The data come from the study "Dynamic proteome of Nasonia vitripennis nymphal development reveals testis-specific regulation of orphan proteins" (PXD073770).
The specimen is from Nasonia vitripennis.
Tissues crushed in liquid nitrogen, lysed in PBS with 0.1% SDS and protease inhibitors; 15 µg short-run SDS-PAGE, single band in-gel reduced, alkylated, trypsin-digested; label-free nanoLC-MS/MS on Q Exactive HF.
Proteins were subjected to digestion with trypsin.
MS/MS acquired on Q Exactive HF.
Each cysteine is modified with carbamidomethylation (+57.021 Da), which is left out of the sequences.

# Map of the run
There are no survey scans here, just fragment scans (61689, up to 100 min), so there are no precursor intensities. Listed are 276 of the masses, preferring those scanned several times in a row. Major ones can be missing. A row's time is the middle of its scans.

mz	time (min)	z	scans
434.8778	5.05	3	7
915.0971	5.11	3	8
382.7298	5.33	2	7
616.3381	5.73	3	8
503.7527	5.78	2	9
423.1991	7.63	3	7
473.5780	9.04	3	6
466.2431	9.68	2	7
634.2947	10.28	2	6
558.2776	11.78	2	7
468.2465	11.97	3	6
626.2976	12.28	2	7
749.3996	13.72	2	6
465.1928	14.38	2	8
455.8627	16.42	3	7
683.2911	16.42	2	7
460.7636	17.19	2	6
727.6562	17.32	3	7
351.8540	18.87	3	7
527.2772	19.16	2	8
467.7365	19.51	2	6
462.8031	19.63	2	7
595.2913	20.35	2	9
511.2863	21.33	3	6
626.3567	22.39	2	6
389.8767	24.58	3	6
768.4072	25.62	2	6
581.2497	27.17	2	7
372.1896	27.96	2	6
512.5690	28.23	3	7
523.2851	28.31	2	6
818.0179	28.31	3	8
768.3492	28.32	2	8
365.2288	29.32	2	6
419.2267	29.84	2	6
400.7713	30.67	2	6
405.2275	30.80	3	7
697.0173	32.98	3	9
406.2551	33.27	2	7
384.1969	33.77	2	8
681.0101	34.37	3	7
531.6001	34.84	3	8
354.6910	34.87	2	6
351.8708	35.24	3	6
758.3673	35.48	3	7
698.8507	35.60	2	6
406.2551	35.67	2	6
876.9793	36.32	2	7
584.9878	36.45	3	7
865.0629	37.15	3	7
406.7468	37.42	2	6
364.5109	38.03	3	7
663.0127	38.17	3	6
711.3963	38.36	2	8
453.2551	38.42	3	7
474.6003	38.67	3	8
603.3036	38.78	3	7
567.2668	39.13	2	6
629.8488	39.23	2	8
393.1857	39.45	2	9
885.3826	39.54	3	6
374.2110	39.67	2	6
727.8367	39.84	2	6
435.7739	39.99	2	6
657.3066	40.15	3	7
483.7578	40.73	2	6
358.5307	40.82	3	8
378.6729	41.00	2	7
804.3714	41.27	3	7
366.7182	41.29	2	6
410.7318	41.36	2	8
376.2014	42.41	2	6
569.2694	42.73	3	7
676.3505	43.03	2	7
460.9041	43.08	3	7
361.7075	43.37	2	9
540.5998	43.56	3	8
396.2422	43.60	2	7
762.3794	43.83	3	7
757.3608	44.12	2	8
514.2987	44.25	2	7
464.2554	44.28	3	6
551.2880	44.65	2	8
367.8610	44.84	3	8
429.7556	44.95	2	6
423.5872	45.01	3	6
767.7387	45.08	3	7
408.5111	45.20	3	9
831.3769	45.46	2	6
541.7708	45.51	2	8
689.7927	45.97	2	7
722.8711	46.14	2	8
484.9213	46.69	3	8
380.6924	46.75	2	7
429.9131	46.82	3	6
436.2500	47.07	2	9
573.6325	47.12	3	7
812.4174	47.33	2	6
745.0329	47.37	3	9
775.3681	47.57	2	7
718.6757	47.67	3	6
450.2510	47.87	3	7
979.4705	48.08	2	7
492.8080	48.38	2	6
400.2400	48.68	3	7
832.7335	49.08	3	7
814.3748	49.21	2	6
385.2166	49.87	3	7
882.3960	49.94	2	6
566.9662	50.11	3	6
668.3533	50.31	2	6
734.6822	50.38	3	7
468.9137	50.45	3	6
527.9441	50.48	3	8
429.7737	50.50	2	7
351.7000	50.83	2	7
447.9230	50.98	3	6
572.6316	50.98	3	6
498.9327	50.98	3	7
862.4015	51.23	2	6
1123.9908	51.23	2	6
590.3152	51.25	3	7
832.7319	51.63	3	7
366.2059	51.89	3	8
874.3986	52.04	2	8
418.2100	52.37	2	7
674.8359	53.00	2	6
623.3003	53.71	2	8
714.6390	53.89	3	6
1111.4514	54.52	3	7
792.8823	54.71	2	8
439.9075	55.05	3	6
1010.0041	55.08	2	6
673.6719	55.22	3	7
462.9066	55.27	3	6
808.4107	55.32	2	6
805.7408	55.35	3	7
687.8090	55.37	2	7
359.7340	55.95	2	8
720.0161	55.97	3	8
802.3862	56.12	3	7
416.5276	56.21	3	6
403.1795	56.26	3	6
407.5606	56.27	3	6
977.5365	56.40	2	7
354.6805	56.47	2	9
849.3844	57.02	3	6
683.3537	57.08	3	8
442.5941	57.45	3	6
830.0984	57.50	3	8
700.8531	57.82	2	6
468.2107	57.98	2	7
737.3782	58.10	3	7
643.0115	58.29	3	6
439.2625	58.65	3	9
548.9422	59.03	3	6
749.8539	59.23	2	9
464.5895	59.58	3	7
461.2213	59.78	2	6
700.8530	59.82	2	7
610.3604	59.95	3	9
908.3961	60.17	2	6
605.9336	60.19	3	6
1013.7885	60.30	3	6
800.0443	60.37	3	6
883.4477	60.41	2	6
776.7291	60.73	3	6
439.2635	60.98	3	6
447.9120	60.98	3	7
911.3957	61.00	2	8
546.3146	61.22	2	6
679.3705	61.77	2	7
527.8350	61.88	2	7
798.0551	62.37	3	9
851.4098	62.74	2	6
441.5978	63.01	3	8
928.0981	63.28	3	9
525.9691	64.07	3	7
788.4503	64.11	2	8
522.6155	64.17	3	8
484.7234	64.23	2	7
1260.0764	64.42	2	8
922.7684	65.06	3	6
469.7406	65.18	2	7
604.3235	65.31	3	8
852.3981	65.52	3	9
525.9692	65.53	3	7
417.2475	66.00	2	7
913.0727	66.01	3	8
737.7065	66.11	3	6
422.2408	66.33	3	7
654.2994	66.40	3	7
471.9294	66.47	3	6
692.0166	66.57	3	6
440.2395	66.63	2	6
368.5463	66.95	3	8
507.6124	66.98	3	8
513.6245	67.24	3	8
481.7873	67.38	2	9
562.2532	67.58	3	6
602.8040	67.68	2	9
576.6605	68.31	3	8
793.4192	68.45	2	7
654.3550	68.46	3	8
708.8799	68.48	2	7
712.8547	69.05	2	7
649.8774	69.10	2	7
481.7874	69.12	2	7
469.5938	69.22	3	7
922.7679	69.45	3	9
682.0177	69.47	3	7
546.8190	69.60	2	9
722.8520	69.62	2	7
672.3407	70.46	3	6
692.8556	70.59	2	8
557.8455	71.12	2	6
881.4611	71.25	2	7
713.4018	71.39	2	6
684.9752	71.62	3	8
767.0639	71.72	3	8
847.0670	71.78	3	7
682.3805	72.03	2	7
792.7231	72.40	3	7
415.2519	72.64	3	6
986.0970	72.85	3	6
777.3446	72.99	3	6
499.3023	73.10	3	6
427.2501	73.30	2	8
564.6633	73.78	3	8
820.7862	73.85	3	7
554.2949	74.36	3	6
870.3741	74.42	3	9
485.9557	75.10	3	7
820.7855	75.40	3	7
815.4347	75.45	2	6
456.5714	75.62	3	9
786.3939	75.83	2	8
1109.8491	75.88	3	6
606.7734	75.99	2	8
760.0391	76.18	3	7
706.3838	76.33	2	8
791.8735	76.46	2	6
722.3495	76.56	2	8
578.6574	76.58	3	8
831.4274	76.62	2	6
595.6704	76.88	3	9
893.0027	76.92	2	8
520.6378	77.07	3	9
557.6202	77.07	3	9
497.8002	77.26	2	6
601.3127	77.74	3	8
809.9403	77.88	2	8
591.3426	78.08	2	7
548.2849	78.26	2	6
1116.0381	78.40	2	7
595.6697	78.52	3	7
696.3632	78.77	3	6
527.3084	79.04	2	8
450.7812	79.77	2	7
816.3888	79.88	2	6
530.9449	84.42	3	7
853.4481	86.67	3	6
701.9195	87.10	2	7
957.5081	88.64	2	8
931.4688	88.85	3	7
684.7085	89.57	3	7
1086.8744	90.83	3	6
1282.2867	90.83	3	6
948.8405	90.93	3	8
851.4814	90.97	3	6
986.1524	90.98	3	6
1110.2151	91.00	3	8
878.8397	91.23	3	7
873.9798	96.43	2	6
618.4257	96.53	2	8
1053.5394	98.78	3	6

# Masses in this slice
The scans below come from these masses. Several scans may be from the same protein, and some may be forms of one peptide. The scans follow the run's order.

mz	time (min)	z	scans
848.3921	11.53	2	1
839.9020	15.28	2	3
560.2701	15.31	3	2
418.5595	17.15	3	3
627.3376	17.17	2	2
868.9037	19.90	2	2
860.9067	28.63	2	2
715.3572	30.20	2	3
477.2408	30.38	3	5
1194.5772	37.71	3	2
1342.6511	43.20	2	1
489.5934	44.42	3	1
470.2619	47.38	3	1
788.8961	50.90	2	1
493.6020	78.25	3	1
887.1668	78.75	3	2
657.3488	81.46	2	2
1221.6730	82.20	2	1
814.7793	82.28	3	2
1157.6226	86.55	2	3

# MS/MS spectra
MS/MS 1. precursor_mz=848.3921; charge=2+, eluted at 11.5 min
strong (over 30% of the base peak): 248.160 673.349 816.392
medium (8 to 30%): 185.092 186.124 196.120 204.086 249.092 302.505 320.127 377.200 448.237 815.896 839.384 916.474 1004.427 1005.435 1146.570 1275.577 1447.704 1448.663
Peaks accounted for: 248.160: y2, 377.200: y3, 448.237: y4, 673.349: y7, 916.474: y9, 1146.570: y11, 1447.704: y14, 249.092: b2, 320.127: b3, 185.092: b2-CH4SO, 1005.435: b9-H2O, 816.392: p-CH4SO++, 839.384: p-H2O++
Putative peptide: TM(+15.99)ATETEKN(+0.98)GPAAETK, 98%
From: Failed axon connections (A0A7M7HDJ2)

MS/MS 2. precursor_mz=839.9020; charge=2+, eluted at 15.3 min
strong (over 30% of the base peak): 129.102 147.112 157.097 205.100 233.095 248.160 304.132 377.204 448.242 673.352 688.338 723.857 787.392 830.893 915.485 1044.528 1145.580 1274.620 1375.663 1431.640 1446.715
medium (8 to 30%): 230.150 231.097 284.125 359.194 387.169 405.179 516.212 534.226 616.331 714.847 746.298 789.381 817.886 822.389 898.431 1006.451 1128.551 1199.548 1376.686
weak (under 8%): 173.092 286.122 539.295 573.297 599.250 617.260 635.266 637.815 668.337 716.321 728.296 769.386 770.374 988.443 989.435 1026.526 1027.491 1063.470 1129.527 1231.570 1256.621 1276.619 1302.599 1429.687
Compared with scan 1, the neutral mass is about 16.98 Da lighter. Recurring here: scan 1's y2, y3, y4 and y7.
Peaks accounted for: 147.112: y1, 248.160: y2, 377.204: y3, 448.242: y4, 616.331: y6, 673.352: y7, 787.392: y8, 915.485: y9, 1044.528: y10, 1145.580: y11, 573.297: y11++, 1274.620: y12, 637.815: y12++, 1375.663: y13, 688.338: y13++, 1446.715: y14, 723.857: y14++, 789.381: y15++, 233.095: b2, 304.132: b3, 405.179: b4, 534.226: b5, 635.266: b6, 1006.451: b9, 1063.470: b10, 1231.570: b12, 1302.599: b13, 1431.640: b14, 716.321: b14++, 129.102: y1-H2O, 230.150: y2-H2O, 359.194: y3-H2O, 769.386: y8-H2O, 770.374: y8-NH3, 1026.526: y10-H2O, 1128.551: y11-NH3, 1256.621: y12-H2O, 1429.687: y14-NH3, 714.847: y14-H2O++, 286.122: b3-H2O, 387.169: b4-H2O, 516.212: b5-H2O, 617.260: b6-H2O, 746.298: b7-H2O, 988.443: b9-H2O, 989.435: b9-NH3, 205.100: a2, 830.893: p-H2O++, 173.092: int. AT, 231.097: int. TE
Putative peptide: TMATETEKNGPAAETK, 99%
From: Failed axon connections (A0A7M7HDJ2)

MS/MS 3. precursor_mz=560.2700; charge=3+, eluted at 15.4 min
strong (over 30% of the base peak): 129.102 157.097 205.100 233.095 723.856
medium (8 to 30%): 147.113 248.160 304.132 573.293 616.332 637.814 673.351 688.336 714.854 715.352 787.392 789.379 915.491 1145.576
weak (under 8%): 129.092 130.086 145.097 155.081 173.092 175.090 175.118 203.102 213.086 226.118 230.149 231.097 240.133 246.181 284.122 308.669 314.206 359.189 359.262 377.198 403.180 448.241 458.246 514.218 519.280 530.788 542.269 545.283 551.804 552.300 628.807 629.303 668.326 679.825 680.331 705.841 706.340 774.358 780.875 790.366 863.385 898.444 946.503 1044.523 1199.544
The same neutral mass as scan 2, at another charge and at about the same time. Shared peaks include that scan's y9, y10, y11, y11++, y12++, y13++, y14++ and y15++.
Peaks accounted for: 147.113: y1, 248.160: y2, 377.198: y3, 448.241: y4, 519.280: y5, 616.332: y6, 308.669: y6++, 673.351: y7, 787.392: y8, 915.491: y9, 458.246: y9++, 1044.523: y10, 1145.576: y11, 573.293: y11++, 637.814: y12++, 688.336: y13++, 723.856: y14++, 789.379: y15++, 233.095: b2, 304.132: b3, 129.102: y1-H2O, 130.086: y1-NH3, 230.149: y2-H2O, 359.189: y3-H2O, 628.807: y12-H2O++, 629.303: y12-NH3++, 679.825: y13-NH3++, 714.854: y14-H2O++, 715.352: y14-NH3++, 780.875: y15-NH3++, 205.100: a2, 145.097: int. AT-CO, 155.081: int. GP, 173.092: int. AT, 203.102: int. TE-CO, 213.086: int. TE-H2O, 226.118: int. GPA, 231.097: int. TE, 240.133: int. PAA, 403.180: int. ATET, 680.331: y13-NH3++ M+1
Putative peptide: TMATETEKNGPAAETK, 99%
From: Failed axon connections (A0A7M7HDJ2)

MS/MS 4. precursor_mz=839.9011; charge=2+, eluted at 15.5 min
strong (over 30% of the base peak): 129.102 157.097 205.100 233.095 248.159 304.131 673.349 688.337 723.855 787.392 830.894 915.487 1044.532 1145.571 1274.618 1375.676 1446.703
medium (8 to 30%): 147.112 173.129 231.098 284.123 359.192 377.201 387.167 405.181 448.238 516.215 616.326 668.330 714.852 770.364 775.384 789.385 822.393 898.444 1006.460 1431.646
The same neutral mass as scan 3, in a different charge state and at about the same time. Recurring here: that scan's y7, y8, y9, y10, y11, y13++, y14++ and y15++.
Peaks accounted for: 147.112: y1, 248.159: y2, 377.201: y3, 448.238: y4, 616.326: y6, 673.349: y7, 787.392: y8, 915.487: y9, 1044.532: y10, 1145.571: y11, 1274.618: y12, 1375.676: y13, 688.337: y13++, 1446.703: y14, 723.855: y14++, 789.385: y15++, 233.095: b2, 304.131: b3, 405.181: b4, 1006.460: b9, 1431.646: b14, 129.102: y1-H2O, 359.192: y3-H2O, 770.364: y8-NH3, 714.852: y14-H2O++, 387.167: b4-H2O, 516.215: b5-H2O, 205.100: a2, 830.894: p-H2O++, 231.098: int. TE
Putative peptide: TMATETEKNGPAAETK, 99%
From: Failed axon connections (A0A7M7HDJ2)

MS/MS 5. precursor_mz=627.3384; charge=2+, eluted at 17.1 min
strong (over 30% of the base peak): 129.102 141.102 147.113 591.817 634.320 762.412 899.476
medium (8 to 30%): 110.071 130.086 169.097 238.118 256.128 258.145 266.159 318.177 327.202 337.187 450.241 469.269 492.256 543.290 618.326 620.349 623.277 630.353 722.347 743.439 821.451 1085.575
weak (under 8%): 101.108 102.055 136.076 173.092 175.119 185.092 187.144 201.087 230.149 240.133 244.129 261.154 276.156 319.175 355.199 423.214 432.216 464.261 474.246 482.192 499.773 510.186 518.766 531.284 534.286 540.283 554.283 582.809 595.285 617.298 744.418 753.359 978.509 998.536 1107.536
Peaks accounted for: 147.113: y1, 276.156: y2, 634.320: y5, 762.412: y6, 899.476: y7, 450.241: y7++, 998.536: y8, 499.773: y8++, 1085.575: y9, 543.290: y9++, 591.817: y10++, 169.097: b2, 256.128: b3, 355.199: b4, 492.256: b5, 620.349: b6, 978.509: b9, 554.283: b10++, 129.102: y1-H2O, 130.086: y1-NH3, 258.145: y2-H2O, 617.298: y5-NH3, 534.286: y9-H2O++, 582.809: y10-H2O++, 238.118: b3-H2O, 337.187: b4-H2O, 474.246: b5-H2O, 141.102: a2, 327.202: a4, 464.261: a5, 618.326: p-H2O++, 185.092: int. PS, 266.159: int. HK, 101.108: immonium K, 102.055: immonium E, 110.071: immonium H
Putative peptide: APSVHKPNFEK, 99%
From: Failed axon connections (A0A7M7HDJ2)
Likely also present: AEDGHLVVNGNK (2+, m/z 626.82): 201.087: b2, 261.154: y2, 318.177: y3, 623.277: b6, 630.353: y6, 722.347: b7, 743.439: y7

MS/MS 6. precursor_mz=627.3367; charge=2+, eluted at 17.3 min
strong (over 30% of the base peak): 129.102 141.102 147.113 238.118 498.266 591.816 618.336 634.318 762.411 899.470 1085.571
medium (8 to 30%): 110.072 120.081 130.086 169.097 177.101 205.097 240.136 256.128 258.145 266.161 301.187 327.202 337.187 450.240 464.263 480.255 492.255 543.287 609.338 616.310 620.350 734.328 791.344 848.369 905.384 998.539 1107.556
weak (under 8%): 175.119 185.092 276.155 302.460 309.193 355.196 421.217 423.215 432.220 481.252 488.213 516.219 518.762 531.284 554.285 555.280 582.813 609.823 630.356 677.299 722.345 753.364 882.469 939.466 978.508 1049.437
Same precursor as scan 5 and at about the same time. Recurring here: that scan's y5, y6, y7, y7++, y8, y9, y9++ and y10++.
Peaks accounted for: 147.113: y1, 276.155: y2, 634.318: y5, 762.411: y6, 899.470: y7, 450.240: y7++, 998.539: y8, 1085.571: y9, 543.287: y9++, 591.816: y10++, 169.097: b2, 256.128: b3, 355.196: b4, 492.255: b5, 620.350: b6, 978.508: b9, 1107.556: b10, 554.285: b10++, 129.102: y1-H2O, 130.086: y1-NH3, 258.145: y2-H2O, 616.310: y5-H2O, 582.813: y10-H2O++, 238.118: b3-H2O, 337.187: b4-H2O, 481.252: b9-NH3++, 141.102: a2, 327.202: a4, 464.263: a5, 185.092: int. PS, 266.161: int. HK, 421.217: int. PSVH, 488.213: int. PNFE, 110.072: immonium H, 120.081: immonium F
Putative peptide: APSVHKPNFEK, 99%
From: Failed axon connections (A0A7M7HDJ2)
Likely also present: AEDGHLVVNGNK (2+, m/z 626.82): 432.220: y4, 531.284: y5, 630.356: y6, 722.345: b7

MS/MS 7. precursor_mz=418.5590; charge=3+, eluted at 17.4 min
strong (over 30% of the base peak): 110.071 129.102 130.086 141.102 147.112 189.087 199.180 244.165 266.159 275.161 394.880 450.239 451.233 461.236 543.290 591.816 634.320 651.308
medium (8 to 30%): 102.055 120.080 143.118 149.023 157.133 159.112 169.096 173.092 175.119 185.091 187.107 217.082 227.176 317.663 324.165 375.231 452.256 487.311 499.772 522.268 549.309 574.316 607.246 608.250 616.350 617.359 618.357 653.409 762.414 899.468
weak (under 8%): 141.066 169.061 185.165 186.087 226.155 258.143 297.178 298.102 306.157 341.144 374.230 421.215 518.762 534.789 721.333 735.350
Same neutral mass as scan 6, at another charge and at about the same time. Recurring here: that scan's b2, y1, y5, y6, y7, y7++, y9++ and y10++.
Peaks accounted for: 147.112: y1, 634.320: y5, 317.663: y5++, 762.414: y6, 899.468: y7, 450.239: y7++, 499.772: y8++, 543.290: y9++, 591.816: y10++, 394.880: y10+++, 169.096: b2, 129.102: y1-H2O, 130.086: y1-NH3, 258.143: y2-H2O, 141.102: a2, 306.157: int. SVH-H2O, 324.165: int. SVH, 549.309: int. PSVHK, 102.055: immonium E, 110.071: immonium H, 120.080: immonium F
Putative peptide: APSVHKPNFEK, 99%
From: Failed axon connections (A0A7M7HDJ2)

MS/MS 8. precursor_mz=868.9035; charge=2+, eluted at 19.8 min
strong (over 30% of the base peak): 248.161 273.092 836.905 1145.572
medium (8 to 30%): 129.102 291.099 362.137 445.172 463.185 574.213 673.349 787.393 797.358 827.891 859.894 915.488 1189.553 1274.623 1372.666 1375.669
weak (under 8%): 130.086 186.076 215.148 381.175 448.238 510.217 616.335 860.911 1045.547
Compared with scan 1, this peptide measures about 41.02 Da heavier. The peaks in common include that scan's y2, y4 and y7.
Peaks accounted for: 248.161: y2, 448.238: y4, 616.335: y6, 673.349: y7, 787.393: y8, 915.488: y9, 1145.572: y11, 1274.623: y12, 1375.669: y13, 291.099: b2, 362.137: b3, 463.185: b4, 129.102: y1-H2O, 130.086: y1-NH3, 273.092: b2-H2O, 445.172: b4-H2O, 574.213: b5-H2O, 836.905: p-CH4SO++, 859.894: p-H2O++
Putative peptide: (+42.01)-TM(+15.99)ATETEKNGPAAETK, 99%
From: Failed axon connections (A0A7M7HDJ2)

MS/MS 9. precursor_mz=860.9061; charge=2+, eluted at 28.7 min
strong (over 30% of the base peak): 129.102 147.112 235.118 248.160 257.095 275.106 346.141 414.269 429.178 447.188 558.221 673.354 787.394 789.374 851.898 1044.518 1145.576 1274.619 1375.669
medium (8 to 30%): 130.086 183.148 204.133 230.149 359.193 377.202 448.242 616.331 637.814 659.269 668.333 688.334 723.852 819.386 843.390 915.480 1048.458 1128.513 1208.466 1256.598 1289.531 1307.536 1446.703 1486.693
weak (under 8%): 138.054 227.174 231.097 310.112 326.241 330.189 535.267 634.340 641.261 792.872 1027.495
Against scan 8, this peptide measures about 15.99 Da lighter. The peaks in common include scan 8's y4, y6, y7, y8, y9, y11, y12 and y13. Shifted by that mass: scan 8's b2 to 275.106, b3 to 346.141, b4 to 447.188.
Peaks accounted for: 147.112: y1, 248.160: y2, 377.202: y3, 448.242: y4, 616.331: y6, 673.354: y7, 787.394: y8, 915.480: y9, 1044.518: y10, 1145.576: y11, 1274.619: y12, 637.814: y12++, 1375.669: y13, 688.334: y13++, 1446.703: y14, 723.852: y14++, 789.374: y15++, 275.106: b2, 346.141: b3, 447.188: b4, 1048.458: b9, 129.102: y1-H2O, 130.086: y1-NH3, 230.149: y2-H2O, 359.193: y3-H2O, 1027.495: y10-NH3, 1256.598: y12-H2O, 257.095: b2-H2O, 429.178: b4-H2O, 558.221: b5-H2O, 659.269: b6-H2O, 851.898: p-H2O++, 231.097: int. TE
Putative peptide: (+42.01)-TMATETEKNGPAAETK, 99%
From: Failed axon connections (A0A7M7HDJ2)
Likely also present: HPLCNDDANGNVPLGK (2+, m/z 860.91): 204.133: y2, 235.118: b2, 414.269: y4, 1208.466: b11, 1307.536: b12, 1486.693: y14

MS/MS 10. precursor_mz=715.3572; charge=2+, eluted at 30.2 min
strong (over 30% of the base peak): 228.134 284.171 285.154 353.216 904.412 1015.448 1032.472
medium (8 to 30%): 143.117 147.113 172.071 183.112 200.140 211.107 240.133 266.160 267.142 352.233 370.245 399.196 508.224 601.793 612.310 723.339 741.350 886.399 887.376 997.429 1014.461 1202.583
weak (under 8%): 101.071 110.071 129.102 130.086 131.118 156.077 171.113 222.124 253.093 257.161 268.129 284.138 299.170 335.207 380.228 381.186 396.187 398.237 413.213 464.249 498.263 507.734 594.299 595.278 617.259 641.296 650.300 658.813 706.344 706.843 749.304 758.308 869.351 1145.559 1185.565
Peaks accounted for: 147.113: y1, 284.171: y2, 399.196: y3, 498.263: y4, 612.310: y5, 741.350: y6, 904.412: y7, 1032.472: y8, 1145.559: y9, 1202.583: y10, 601.793: y10++, 658.813: y11++, 228.134: b2, 285.154: b3, 398.237: b4, 129.102: y1-H2O, 130.086: y1-NH3, 266.160: y2-H2O, 381.186: y3-H2O, 594.299: y5-H2O, 595.278: y5-NH3, 723.339: y6-H2O, 886.399: y7-H2O, 1014.461: y8-H2O, 1015.448: y8-NH3, 507.734: y8-H2O++, 508.224: y8-NH3++, 650.300: y11-NH3++, 211.107: b2-NH3, 267.142: b3-H2O, 268.129: b3-NH3, 380.228: b4-H2O, 200.140: a2, 257.161: a3, 370.245: a4, 706.344: p-H2O++, 706.843: p-NH3++, 143.117: int. GI-CO, 171.113: int. GI, 172.071: int. NG, 253.093: int. DH, 299.170: int. GIQ, 413.213: int. NGIQ, 101.071: immonium Q, 110.071: immonium H
Putative peptide: LNGIQYENVDHK, 99%
From: Failed axon connections (A0A7M7HDJ2)

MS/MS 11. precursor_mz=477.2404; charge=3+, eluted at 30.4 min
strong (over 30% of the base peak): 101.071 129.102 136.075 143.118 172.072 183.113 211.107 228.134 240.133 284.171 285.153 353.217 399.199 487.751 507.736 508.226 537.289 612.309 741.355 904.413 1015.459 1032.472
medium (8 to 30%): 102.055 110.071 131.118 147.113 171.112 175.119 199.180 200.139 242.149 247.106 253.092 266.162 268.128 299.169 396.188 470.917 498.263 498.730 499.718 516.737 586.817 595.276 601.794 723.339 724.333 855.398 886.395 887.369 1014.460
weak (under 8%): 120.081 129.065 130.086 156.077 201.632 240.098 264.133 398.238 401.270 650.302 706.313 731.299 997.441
Same neutral mass as scan 10, at another charge and at about the same time. Shared peaks include that scan's y2, y3, y4, y5, y6, y7, y8 and y10++.
Peaks accounted for: 147.113: y1, 284.171: y2, 399.199: y3, 498.263: y4, 612.309: y5, 741.355: y6, 904.413: y7, 1032.472: y8, 516.737: y8++, 601.794: y10++, 228.134: b2, 285.153: b3, 398.238: b4, 129.102: y1-H2O, 130.086: y1-NH3, 266.162: y2-H2O, 595.276: y5-NH3, 723.339: y6-H2O, 724.333: y6-NH3, 886.395: y7-H2O, 1014.460: y8-H2O, 1015.459: y8-NH3, 507.736: y8-H2O++, 508.226: y8-NH3++, 650.302: y11-NH3++, 211.107: b2-NH3, 268.128: b3-NH3, 200.139: a2, 143.118: int. GI-CO, 171.112: int. GI, 172.072: int. NG, 242.149: int. IQ, 253.092: int. DH, 299.169: int. GIQ, 101.071: immonium Q, 102.055: immonium E, 110.071: immonium H, 136.075: immonium Y
Putative peptide: LNGIQYENVDHK, 99%
From: Failed axon connections (A0A7M7HDJ2)

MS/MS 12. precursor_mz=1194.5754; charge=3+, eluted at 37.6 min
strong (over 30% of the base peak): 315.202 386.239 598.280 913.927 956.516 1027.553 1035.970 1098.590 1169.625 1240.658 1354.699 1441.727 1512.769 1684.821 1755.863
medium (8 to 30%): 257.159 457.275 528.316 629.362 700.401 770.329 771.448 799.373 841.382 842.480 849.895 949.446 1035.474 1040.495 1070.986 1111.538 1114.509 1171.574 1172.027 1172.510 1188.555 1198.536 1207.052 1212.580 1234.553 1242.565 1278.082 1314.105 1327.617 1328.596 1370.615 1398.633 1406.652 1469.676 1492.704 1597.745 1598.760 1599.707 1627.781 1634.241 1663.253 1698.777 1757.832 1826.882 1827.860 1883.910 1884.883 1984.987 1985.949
Peaks accounted for: 315.202: y3, 386.239: y4, 457.275: y5, 528.316: y6, 629.362: y7, 700.401: y8, 771.448: y9, 842.480: y10, 956.516: y11, 1027.553: y12, 1098.590: y13, 1169.625: y14, 1240.658: y15, 1354.699: y16, 1441.727: y17, 1512.769: y18, 1627.781: y19, 1684.821: y20, 1755.863: y21, 1883.910: y23, 1984.987: y24, 1492.704: y35++, 1663.253: y38++, 257.159: b2, 598.280: b5, 770.329: b7, 1040.495: b10, 1111.538: b11, 1212.580: b12, 1327.617: b13, 1398.633: b14, 1469.676: b15, 1597.745: b16, 799.373: b16++, 1698.777: b17, 849.895: b17++, 1826.882: b19, 913.927: b19++, 949.446: b20++, 1035.474: b22++, 1070.986: b23++, 1114.509: b24++, 1207.052: b26++, 1242.565: b27++, 1278.082: b28++, 1370.615: b30++, 1598.760: b36++, 1634.241: b37++, 841.382: b17-NH3++, 1198.536: b26-NH3++, 1188.555: p-H2O+++, 1035.970: b22++ M+1
Putative peptide: KQPEDGDKAAATDAAQTGAAGDASNAAAANAAATAAAPAK, 99%
From: Failed axon connections (A0A7M7HDJ2)

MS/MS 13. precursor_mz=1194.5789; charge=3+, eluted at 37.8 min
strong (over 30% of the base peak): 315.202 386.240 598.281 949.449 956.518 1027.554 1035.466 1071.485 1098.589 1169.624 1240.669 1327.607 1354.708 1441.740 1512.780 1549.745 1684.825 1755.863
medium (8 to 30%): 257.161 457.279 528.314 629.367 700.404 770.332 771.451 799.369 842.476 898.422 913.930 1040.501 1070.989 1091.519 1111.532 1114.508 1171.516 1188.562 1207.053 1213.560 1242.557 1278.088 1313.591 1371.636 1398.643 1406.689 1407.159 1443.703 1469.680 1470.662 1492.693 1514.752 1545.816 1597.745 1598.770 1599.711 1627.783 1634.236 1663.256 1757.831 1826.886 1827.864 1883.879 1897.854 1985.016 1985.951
The same precursor as scan 12 and at about the same time. Recurring here: that scan's y16, y17, y18, y19, y20, y21, y35++ and y38++.
Peaks accounted for: 315.202: y3, 386.240: y4, 457.279: y5, 528.314: y6, 629.367: y7, 700.404: y8, 771.451: y9, 842.476: y10, 956.518: y11, 1027.554: y12, 1098.589: y13, 1169.624: y14, 1240.669: y15, 1354.708: y16, 1441.740: y17, 1512.780: y18, 1627.783: y19, 1684.825: y20, 1755.863: y21, 1406.689: y33++, 1492.693: y35++, 1663.256: y38++, 257.161: b2, 598.281: b5, 770.332: b7, 898.422: b8, 1040.501: b10, 1111.532: b11, 1327.607: b13, 1398.643: b14, 1469.680: b15, 1597.745: b16, 799.369: b16++, 1826.886: b19, 913.930: b19++, 1897.854: b20, 949.449: b20++, 1035.466: b22++, 1070.989: b23++, 1114.508: b24++, 1171.516: b25++, 1207.053: b26++, 1242.557: b27++, 1278.088: b28++, 1313.591: b29++, 1598.770: b36++, 1634.236: b37++, 1188.562: p-H2O+++, 1071.485: b23++ M+1
Putative peptide: KQPEDGDKAAATDAAQTGAAGDASNAAAANAAATAAAPAK, 99%
From: Failed axon connections (A0A7M7HDJ2)

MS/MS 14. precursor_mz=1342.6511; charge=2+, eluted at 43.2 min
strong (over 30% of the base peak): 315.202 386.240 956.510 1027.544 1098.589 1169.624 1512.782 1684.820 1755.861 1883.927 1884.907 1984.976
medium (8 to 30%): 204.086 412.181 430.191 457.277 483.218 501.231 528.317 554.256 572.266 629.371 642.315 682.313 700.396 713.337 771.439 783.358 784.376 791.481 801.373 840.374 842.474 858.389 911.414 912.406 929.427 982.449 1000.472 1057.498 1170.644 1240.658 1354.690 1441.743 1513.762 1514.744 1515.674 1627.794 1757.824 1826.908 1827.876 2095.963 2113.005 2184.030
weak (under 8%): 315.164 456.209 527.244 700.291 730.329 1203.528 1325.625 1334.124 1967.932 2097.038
Relative to scan 12, the neutral mass is about 897.42 Da lighter. The peaks in common include scan 12's y16, y17, y18, y19, y20, y21, y23 and y24. Moved by the same mass: scan 12's b12 to 315.164 (b4 here), b13 to 430.191 (b5 here), b15 to 572.266 (b7 here), b17 to 801.373 (b9 here).
Peaks accounted for: 315.202: y3, 386.240: y4, 457.277: y5, 528.317: y6, 629.371: y7, 700.396: y8, 771.439: y9, 842.474: y10, 956.510: y11, 1027.544: y12, 1098.589: y13, 1169.624: y14, 1240.658: y15, 1354.690: y16, 1441.743: y17, 1512.782: y18, 1627.794: y19, 1684.820: y20, 1755.861: y21, 1826.908: y22, 1883.927: y23, 1984.976: y24, 2113.005: y25, 2184.030: y26, 315.164: b4, 430.191: b5, 501.231: b6, 572.266: b7, 801.373: b9, 858.389: b10, 929.427: b11, 1000.472: b12, 1057.498: b13, 1515.674: b18, 1967.932: y24-NH3, 2095.963: y25-NH3, 412.181: b5-H2O, 483.218: b6-H2O, 554.256: b7-H2O, 682.313: b8-H2O, 783.358: b9-H2O, 840.374: b10-H2O, 911.414: b11-H2O, 912.406: b11-NH3, 982.449: b12-H2O, 1334.124: p-NH3++
Putative peptide: AAATDAAQTGAAGDASNAAAANAAATAAAPAK, 99%
From: Failed axon connections (A0A7M7HDJ2)

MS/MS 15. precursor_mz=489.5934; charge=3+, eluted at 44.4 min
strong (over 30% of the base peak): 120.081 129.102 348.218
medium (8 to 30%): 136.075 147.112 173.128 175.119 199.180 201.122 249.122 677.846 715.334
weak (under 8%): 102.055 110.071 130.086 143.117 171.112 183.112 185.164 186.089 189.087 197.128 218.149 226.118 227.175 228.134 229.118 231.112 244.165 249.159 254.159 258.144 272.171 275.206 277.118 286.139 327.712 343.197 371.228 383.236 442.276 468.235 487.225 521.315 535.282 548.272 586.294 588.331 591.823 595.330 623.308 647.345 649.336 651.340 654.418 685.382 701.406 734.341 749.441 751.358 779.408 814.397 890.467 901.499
Peaks accounted for: 175.119: y1, 548.272: y5, 647.345: y6, 890.467: y8, 595.330: y11++, 277.118: b2, 651.340: y12-NH3++, 249.122: a2, 102.055: immonium E, 120.081: immonium F
Putative peptide: FESLVDKVQSASR with an M+1 precursor, 55%; or something unlisted, 45%
From: Serine/threonine-protein kinase TOR (A0A7M7H973), if the peptide is right

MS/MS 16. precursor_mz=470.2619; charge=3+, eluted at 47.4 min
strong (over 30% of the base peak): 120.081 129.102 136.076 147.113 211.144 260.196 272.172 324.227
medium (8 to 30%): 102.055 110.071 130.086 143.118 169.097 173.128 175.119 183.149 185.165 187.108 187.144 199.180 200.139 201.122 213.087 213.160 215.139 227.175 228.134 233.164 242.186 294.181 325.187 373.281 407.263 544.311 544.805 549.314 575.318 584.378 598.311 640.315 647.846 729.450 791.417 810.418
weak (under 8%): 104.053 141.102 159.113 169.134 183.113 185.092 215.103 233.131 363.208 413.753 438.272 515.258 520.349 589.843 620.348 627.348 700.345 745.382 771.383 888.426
Peaks accounted for: 147.113: y1, 294.181: y2, 407.263: y3, 520.349: y4, 598.311: y9++, 647.846: y10++, 213.160: b2, 627.348: b5, 888.426: b7, 129.102: y1-H2O, 130.086: y1-NH3, 185.165: a2, 102.055: immonium E, 120.081: immonium F
Putative peptide: LVREECTILFK with an M+1 precursor, 90%

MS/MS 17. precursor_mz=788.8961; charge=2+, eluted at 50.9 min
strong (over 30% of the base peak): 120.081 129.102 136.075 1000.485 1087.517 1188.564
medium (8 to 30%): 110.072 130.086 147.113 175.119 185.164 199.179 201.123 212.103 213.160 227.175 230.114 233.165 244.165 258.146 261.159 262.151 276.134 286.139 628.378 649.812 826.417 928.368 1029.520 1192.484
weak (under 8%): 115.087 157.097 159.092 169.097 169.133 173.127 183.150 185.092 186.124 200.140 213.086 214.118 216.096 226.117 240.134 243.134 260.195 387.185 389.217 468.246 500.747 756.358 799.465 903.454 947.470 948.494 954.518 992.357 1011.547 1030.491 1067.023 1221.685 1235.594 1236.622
Peaks accounted for: 175.119: y1, 262.151: y2, 628.378: y6, 1000.485: y9, 500.747: y9++, 1087.517: y10, 1188.564: y11, 261.159: b2, 389.217: b3, 649.812: y12-H2O++, 233.165: a2, 240.134: int. AVS-H2O, 258.146: int. AVS, 286.139: int. TSP, 120.081: immonium F
Putative peptide: LFQTSPDCPVAVSR, 99%
From: Serine/threonine-protein kinase TOR (A0A7M7H973)

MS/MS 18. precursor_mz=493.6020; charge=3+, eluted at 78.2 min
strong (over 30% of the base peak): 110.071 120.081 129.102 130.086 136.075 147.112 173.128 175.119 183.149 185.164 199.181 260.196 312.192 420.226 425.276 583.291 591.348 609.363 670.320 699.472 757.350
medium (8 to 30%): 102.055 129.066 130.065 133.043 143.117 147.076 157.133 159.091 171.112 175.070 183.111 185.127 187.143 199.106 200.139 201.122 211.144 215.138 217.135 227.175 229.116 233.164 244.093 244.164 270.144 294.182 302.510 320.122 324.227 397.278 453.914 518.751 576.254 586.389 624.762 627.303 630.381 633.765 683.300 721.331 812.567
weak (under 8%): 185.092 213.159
Peaks accounted for: 147.112: y1, 260.196: y2, 420.226: y3, 583.291: y4, 670.320: y5, 757.350: y6, 199.106: b2, 312.192: b3, 425.276: b4, 609.363: b6, 129.102: y1-H2O, 130.086: y1-NH3, 518.751: y9-H2O++, 294.182: b3-H2O, 591.348: b6-H2O, 171.112: a2, 397.278: a4, 147.076: int. SS-CO, 173.128: int. SL-CO, 175.070: int. SS, 183.111: int. SL-H2O, 183.149: int. PL-CO, 185.092: int. PS, 199.181: int. LL-CO, 201.122: int. SL, 211.144: int. PL, 227.175: int. LL, 324.227: int. PLL, 133.043: immonium C(cam), 136.075: immonium Y
Putative peptide: TPLLPSLSSYCLK, 99%
From: Failed axon connections (A0A7M7HDJ2)

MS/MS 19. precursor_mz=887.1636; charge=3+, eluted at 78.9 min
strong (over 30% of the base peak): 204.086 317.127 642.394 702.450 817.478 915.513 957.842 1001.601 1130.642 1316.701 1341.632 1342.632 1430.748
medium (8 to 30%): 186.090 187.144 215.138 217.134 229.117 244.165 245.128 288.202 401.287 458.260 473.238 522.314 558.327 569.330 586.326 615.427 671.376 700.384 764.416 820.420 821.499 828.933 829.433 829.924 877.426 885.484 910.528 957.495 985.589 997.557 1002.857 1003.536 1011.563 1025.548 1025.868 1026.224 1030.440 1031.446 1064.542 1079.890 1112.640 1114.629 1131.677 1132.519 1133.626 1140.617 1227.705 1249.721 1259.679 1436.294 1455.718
Peaks accounted for: 288.202: y2, 401.287: y3, 615.427: y5, 702.450: y6, 817.478: y7, 1001.601: y9, 1130.642: y10, 1259.679: y11, 1316.701: y12, 1430.748: y13, 642.394: b6, 985.589: b9, 1114.629: b10, 1227.705: b11, 671.376: b12++, 764.416: b14++, 828.933: b15++, 885.484: b16++, 1112.640: y10-H2O, 820.420: b15-NH3++, 473.238: int. PFVE, 586.326: int. PFVEL, 829.433: b15++ M+1
Putative peptide: SKKGQLPFVELNGEEIADSTIILR with an M+2 precursor, 99%
From: Failed axon connections (A0A7M7HDJ2)

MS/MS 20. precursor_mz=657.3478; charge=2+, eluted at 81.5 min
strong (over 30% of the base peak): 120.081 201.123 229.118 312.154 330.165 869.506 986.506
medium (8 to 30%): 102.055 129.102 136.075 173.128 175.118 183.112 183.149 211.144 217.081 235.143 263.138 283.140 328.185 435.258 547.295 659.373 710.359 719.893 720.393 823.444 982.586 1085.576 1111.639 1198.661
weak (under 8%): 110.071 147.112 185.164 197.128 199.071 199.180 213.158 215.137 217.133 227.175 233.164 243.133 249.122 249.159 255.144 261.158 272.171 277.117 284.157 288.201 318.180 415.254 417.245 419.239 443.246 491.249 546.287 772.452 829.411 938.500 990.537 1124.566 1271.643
Peaks accounted for: 175.118: y1, 272.171: y2, 419.239: y3, 547.295: y4, 710.359: y5, 823.444: y6, 986.506: y7, 1085.576: y8, 1198.661: y9, 229.118: b2, 328.185: b3, 491.249: b4, 255.144: y2-NH3, 201.123: a2, 185.164: int. IV-CO, 213.158: int. IV, 235.143: int. VY-CO, 263.138: int. VY, 120.081: immonium F, 136.075: immonium Y
Putative peptide: DIVYLYQFPR, 99%
From: Failed axon connections (A0A7M7HDJ2)
Likely also present: ISELPLIEELR (2+, m/z 656.38): 288.201: y2, 330.165: b3, 417.245: y3, 443.246: b4, 546.287: y4, 659.373: y5, 772.452: y6, 869.506: y7, 982.586: y8, 1111.639: y9

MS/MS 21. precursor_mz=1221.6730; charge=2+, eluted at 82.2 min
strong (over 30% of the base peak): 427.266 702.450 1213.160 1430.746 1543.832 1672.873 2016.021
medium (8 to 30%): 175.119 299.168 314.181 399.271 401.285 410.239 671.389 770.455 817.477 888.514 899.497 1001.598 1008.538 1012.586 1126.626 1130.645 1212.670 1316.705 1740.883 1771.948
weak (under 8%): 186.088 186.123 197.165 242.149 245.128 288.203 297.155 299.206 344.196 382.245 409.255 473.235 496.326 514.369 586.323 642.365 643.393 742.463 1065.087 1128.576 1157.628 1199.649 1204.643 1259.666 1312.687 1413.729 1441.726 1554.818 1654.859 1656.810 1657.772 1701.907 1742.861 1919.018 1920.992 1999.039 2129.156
Peaks accounted for: 175.119: y1, 288.203: y2, 401.285: y3, 514.369: y4, 702.450: y6, 817.477: y7, 888.514: y8, 1001.598: y9, 1130.645: y10, 1259.666: y11, 1316.705: y12, 1430.746: y13, 1543.832: y14, 1672.873: y15, 1771.948: y16, 1919.018: y17, 1008.538: y18++, 2129.156: y19, 1065.087: y19++, 1157.628: y21++, 186.123: b2, 314.181: b3, 427.266: b4, 671.389: b6, 770.455: b7, 899.497: b8, 1012.586: b9, 1126.626: b10, 1312.687: b12, 1441.726: b13, 1554.818: b14, 1740.883: b16, 1413.729: y13-NH3, 1654.859: y15-H2O, 1999.039: y18-NH3, 297.155: b3-NH3, 409.255: b4-H2O, 410.239: b4-NH3, 399.271: a4, 643.393: a6, 742.463: a7, 1212.670: p-H2O++, 1213.160: p-NH3++, 186.088: int. GQ, 242.149: int. QL, 245.128: int. PF, 299.168: int. GQL, 344.196: int. PFV, 473.235: int. PFVE, 586.323: int. PFVEL
Putative peptide: KGQLPFVELNGEEIADSTIILR, 90%
From: Failed axon connections (A0A7M7HDJ2)

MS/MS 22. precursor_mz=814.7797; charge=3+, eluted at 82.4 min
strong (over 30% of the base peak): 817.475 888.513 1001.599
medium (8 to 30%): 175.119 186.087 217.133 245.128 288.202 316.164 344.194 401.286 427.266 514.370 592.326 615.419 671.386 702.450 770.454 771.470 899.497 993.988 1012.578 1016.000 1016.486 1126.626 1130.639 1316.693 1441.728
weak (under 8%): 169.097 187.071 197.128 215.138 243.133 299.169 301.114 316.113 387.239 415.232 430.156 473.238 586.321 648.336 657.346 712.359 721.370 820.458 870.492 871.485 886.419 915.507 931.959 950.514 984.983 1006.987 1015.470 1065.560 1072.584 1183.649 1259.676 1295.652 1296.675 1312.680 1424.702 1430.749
Same neutral mass as scan 21, in a different charge state and at about the same time. Recurring here: scan 21's y6, y7, y8, y9, y10, y11, y12 and y13.
Peaks accounted for: 175.119: y1, 288.202: y2, 401.286: y3, 514.370: y4, 615.419: y5, 702.450: y6, 817.475: y7, 888.513: y8, 1001.599: y9, 1130.639: y10, 1259.676: y11, 1316.693: y12, 1430.749: y13, 427.266: b4, 671.386: b6, 770.454: b7, 899.497: b8, 1012.578: b9, 1126.626: b10, 1183.649: b11, 592.326: b11++, 1312.680: b12, 1441.728: b13, 721.370: b13++, 871.485: y8-NH3, 169.097: b2-NH3, 1295.652: b12-NH3, 648.336: b12-NH3++, 1424.702: b13-NH3, 712.359: b13-H2O++, 186.087: int. GQ, 187.071: int. GE, 197.128: int. TI-H2O, 215.138: int. TI, 217.133: int. PF-CO, 243.133: int. EL, 245.128: int. PF, 299.169: int. GQL, 301.114: int. NGE, 316.113: int. GEE, 344.194: int. PFV, 430.156: int. NGEE, 473.238: int. PFVE, 586.321: int. PFVEL
Putative peptide: KGQLPFVELNGEEIADSTIILR, 99%
From: Failed axon connections (A0A7M7HDJ2)

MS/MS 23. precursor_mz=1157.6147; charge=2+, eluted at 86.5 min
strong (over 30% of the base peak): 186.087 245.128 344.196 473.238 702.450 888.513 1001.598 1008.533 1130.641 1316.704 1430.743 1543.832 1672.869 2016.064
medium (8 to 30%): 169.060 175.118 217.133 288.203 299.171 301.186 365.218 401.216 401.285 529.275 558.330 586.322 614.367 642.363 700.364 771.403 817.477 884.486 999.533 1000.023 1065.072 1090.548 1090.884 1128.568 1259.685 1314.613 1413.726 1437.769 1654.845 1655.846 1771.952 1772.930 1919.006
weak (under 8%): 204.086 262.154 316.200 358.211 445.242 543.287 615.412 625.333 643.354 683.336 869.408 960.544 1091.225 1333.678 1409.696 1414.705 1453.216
Compared with scan 22, this peptide measures about 128.10 Da lighter. Shared peaks include that scan's y6, y7, y8, y9, y10, y11, y12 and y13. Shifted by that mass: that scan's b4 to 299.171 (b3 here), b6 to 543.287 (b5 here), b7 to 642.363 (b6 here), b8 to 771.403 (b7 here), b9 to 884.486 (b8 here).
Peaks accounted for: 175.118: y1, 288.203: y2, 401.285: y3, 615.412: y5, 702.450: y6, 817.477: y7, 888.513: y8, 1001.598: y9, 1130.641: y10, 1259.685: y11, 1316.704: y12, 1430.743: y13, 1543.832: y14, 1672.869: y15, 1771.952: y16, 1919.006: y17, 2016.064: y18, 1008.533: y18++, 1065.072: y19++, 186.087: b2, 299.171: b3, 543.287: b5, 642.363: b6, 771.403: b7, 884.486: b8, 1413.726: y13-NH3, 1655.846: y15-NH3, 999.533: y18-H2O++, 1000.023: y18-NH3++, 169.060: b2-NH3, 625.333: b6-NH3, 1409.696: b13-NH3, 614.367: a6, 217.133: int. PF-CO, 245.128: int. PF, 344.196: int. PFV, 358.211: int. LPF, 473.238: int. PFVE, 586.322: int. PFVEL, 700.364: int. PFVELN
Putative peptide: GQLPFVELNGEEIADSTIILR, 99%
From: Failed axon connections (A0A7M7HDJ2)

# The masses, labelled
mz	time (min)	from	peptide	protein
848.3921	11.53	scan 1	TM(+15.99)ATETEKN(+0.98)GPAAETK	Failed axon connections (A0A7M7HDJ2)
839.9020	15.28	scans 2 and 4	TMATETEKNGPAAETK	Failed axon connections (A0A7M7HDJ2)
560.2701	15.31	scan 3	TMATETEKNGPAAETK	Failed axon connections (A0A7M7HDJ2)
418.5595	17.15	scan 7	APSVHKPNFEK	Failed axon connections (A0A7M7HDJ2)
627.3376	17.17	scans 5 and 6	APSVHKPNFEK	Failed axon connections (A0A7M7HDJ2)
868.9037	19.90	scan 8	(+42.01)-TM(+15.99)ATETEKNGPAAETK	Failed axon connections (A0A7M7HDJ2)
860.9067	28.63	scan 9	(+42.01)-TMATETEKNGPAAETK	Failed axon connections (A0A7M7HDJ2)
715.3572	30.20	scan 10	LNGIQYENVDHK	Failed axon connections (A0A7M7HDJ2)
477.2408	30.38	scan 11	LNGIQYENVDHK	Failed axon connections (A0A7M7HDJ2)
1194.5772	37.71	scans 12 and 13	KQPEDGDKAAATDAAQTGAAGDASNAAAANAAATAAAPAK	Failed axon connections (A0A7M7HDJ2)
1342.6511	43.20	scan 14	AAATDAAQTGAAGDASNAAAANAAATAAAPAK	Failed axon connections (A0A7M7HDJ2)
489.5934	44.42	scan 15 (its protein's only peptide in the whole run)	FESLVDKVQSASR with an M+1 precursor (uncertain)	Serine/threonine-protein kinase TOR (A0A7M7H973), if the peptide is right (rests on one peptide)
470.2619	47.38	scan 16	LVREECTILFK with an M+1 precursor	-
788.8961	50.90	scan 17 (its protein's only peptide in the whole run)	LFQTSPDCPVAVSR	Serine/threonine-protein kinase TOR (A0A7M7H973) (rests on one peptide)
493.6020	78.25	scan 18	TPLLPSLSSYCLK	Failed axon connections (A0A7M7HDJ2)
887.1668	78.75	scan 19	SKKGQLPFVELNGEEIADSTIILR with an M+2 precursor	Failed axon connections (A0A7M7HDJ2)
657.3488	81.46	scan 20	DIVYLYQFPR	Failed axon connections (A0A7M7HDJ2)
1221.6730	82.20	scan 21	KGQLPFVELNGEEIADSTIILR	Failed axon connections (A0A7M7HDJ2)
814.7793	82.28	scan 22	KGQLPFVELNGEEIADSTIILR	Failed axon connections (A0A7M7HDJ2)
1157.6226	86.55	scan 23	GQLPFVELNGEEIADSTIILR	Failed axon connections (A0A7M7HDJ2)

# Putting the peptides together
- Scans 1, 2, 3, 4, 5, 6, 7, 8, 9, 10, 11, 12, 13, 14, 18, 19, 20, 21, 22 and 23: 10 peptides of Failed axon connections (A0A7M7HDJ2). These scans cover residues 2-17, 57-130, 137-148 and 153-176 of its 425 residues.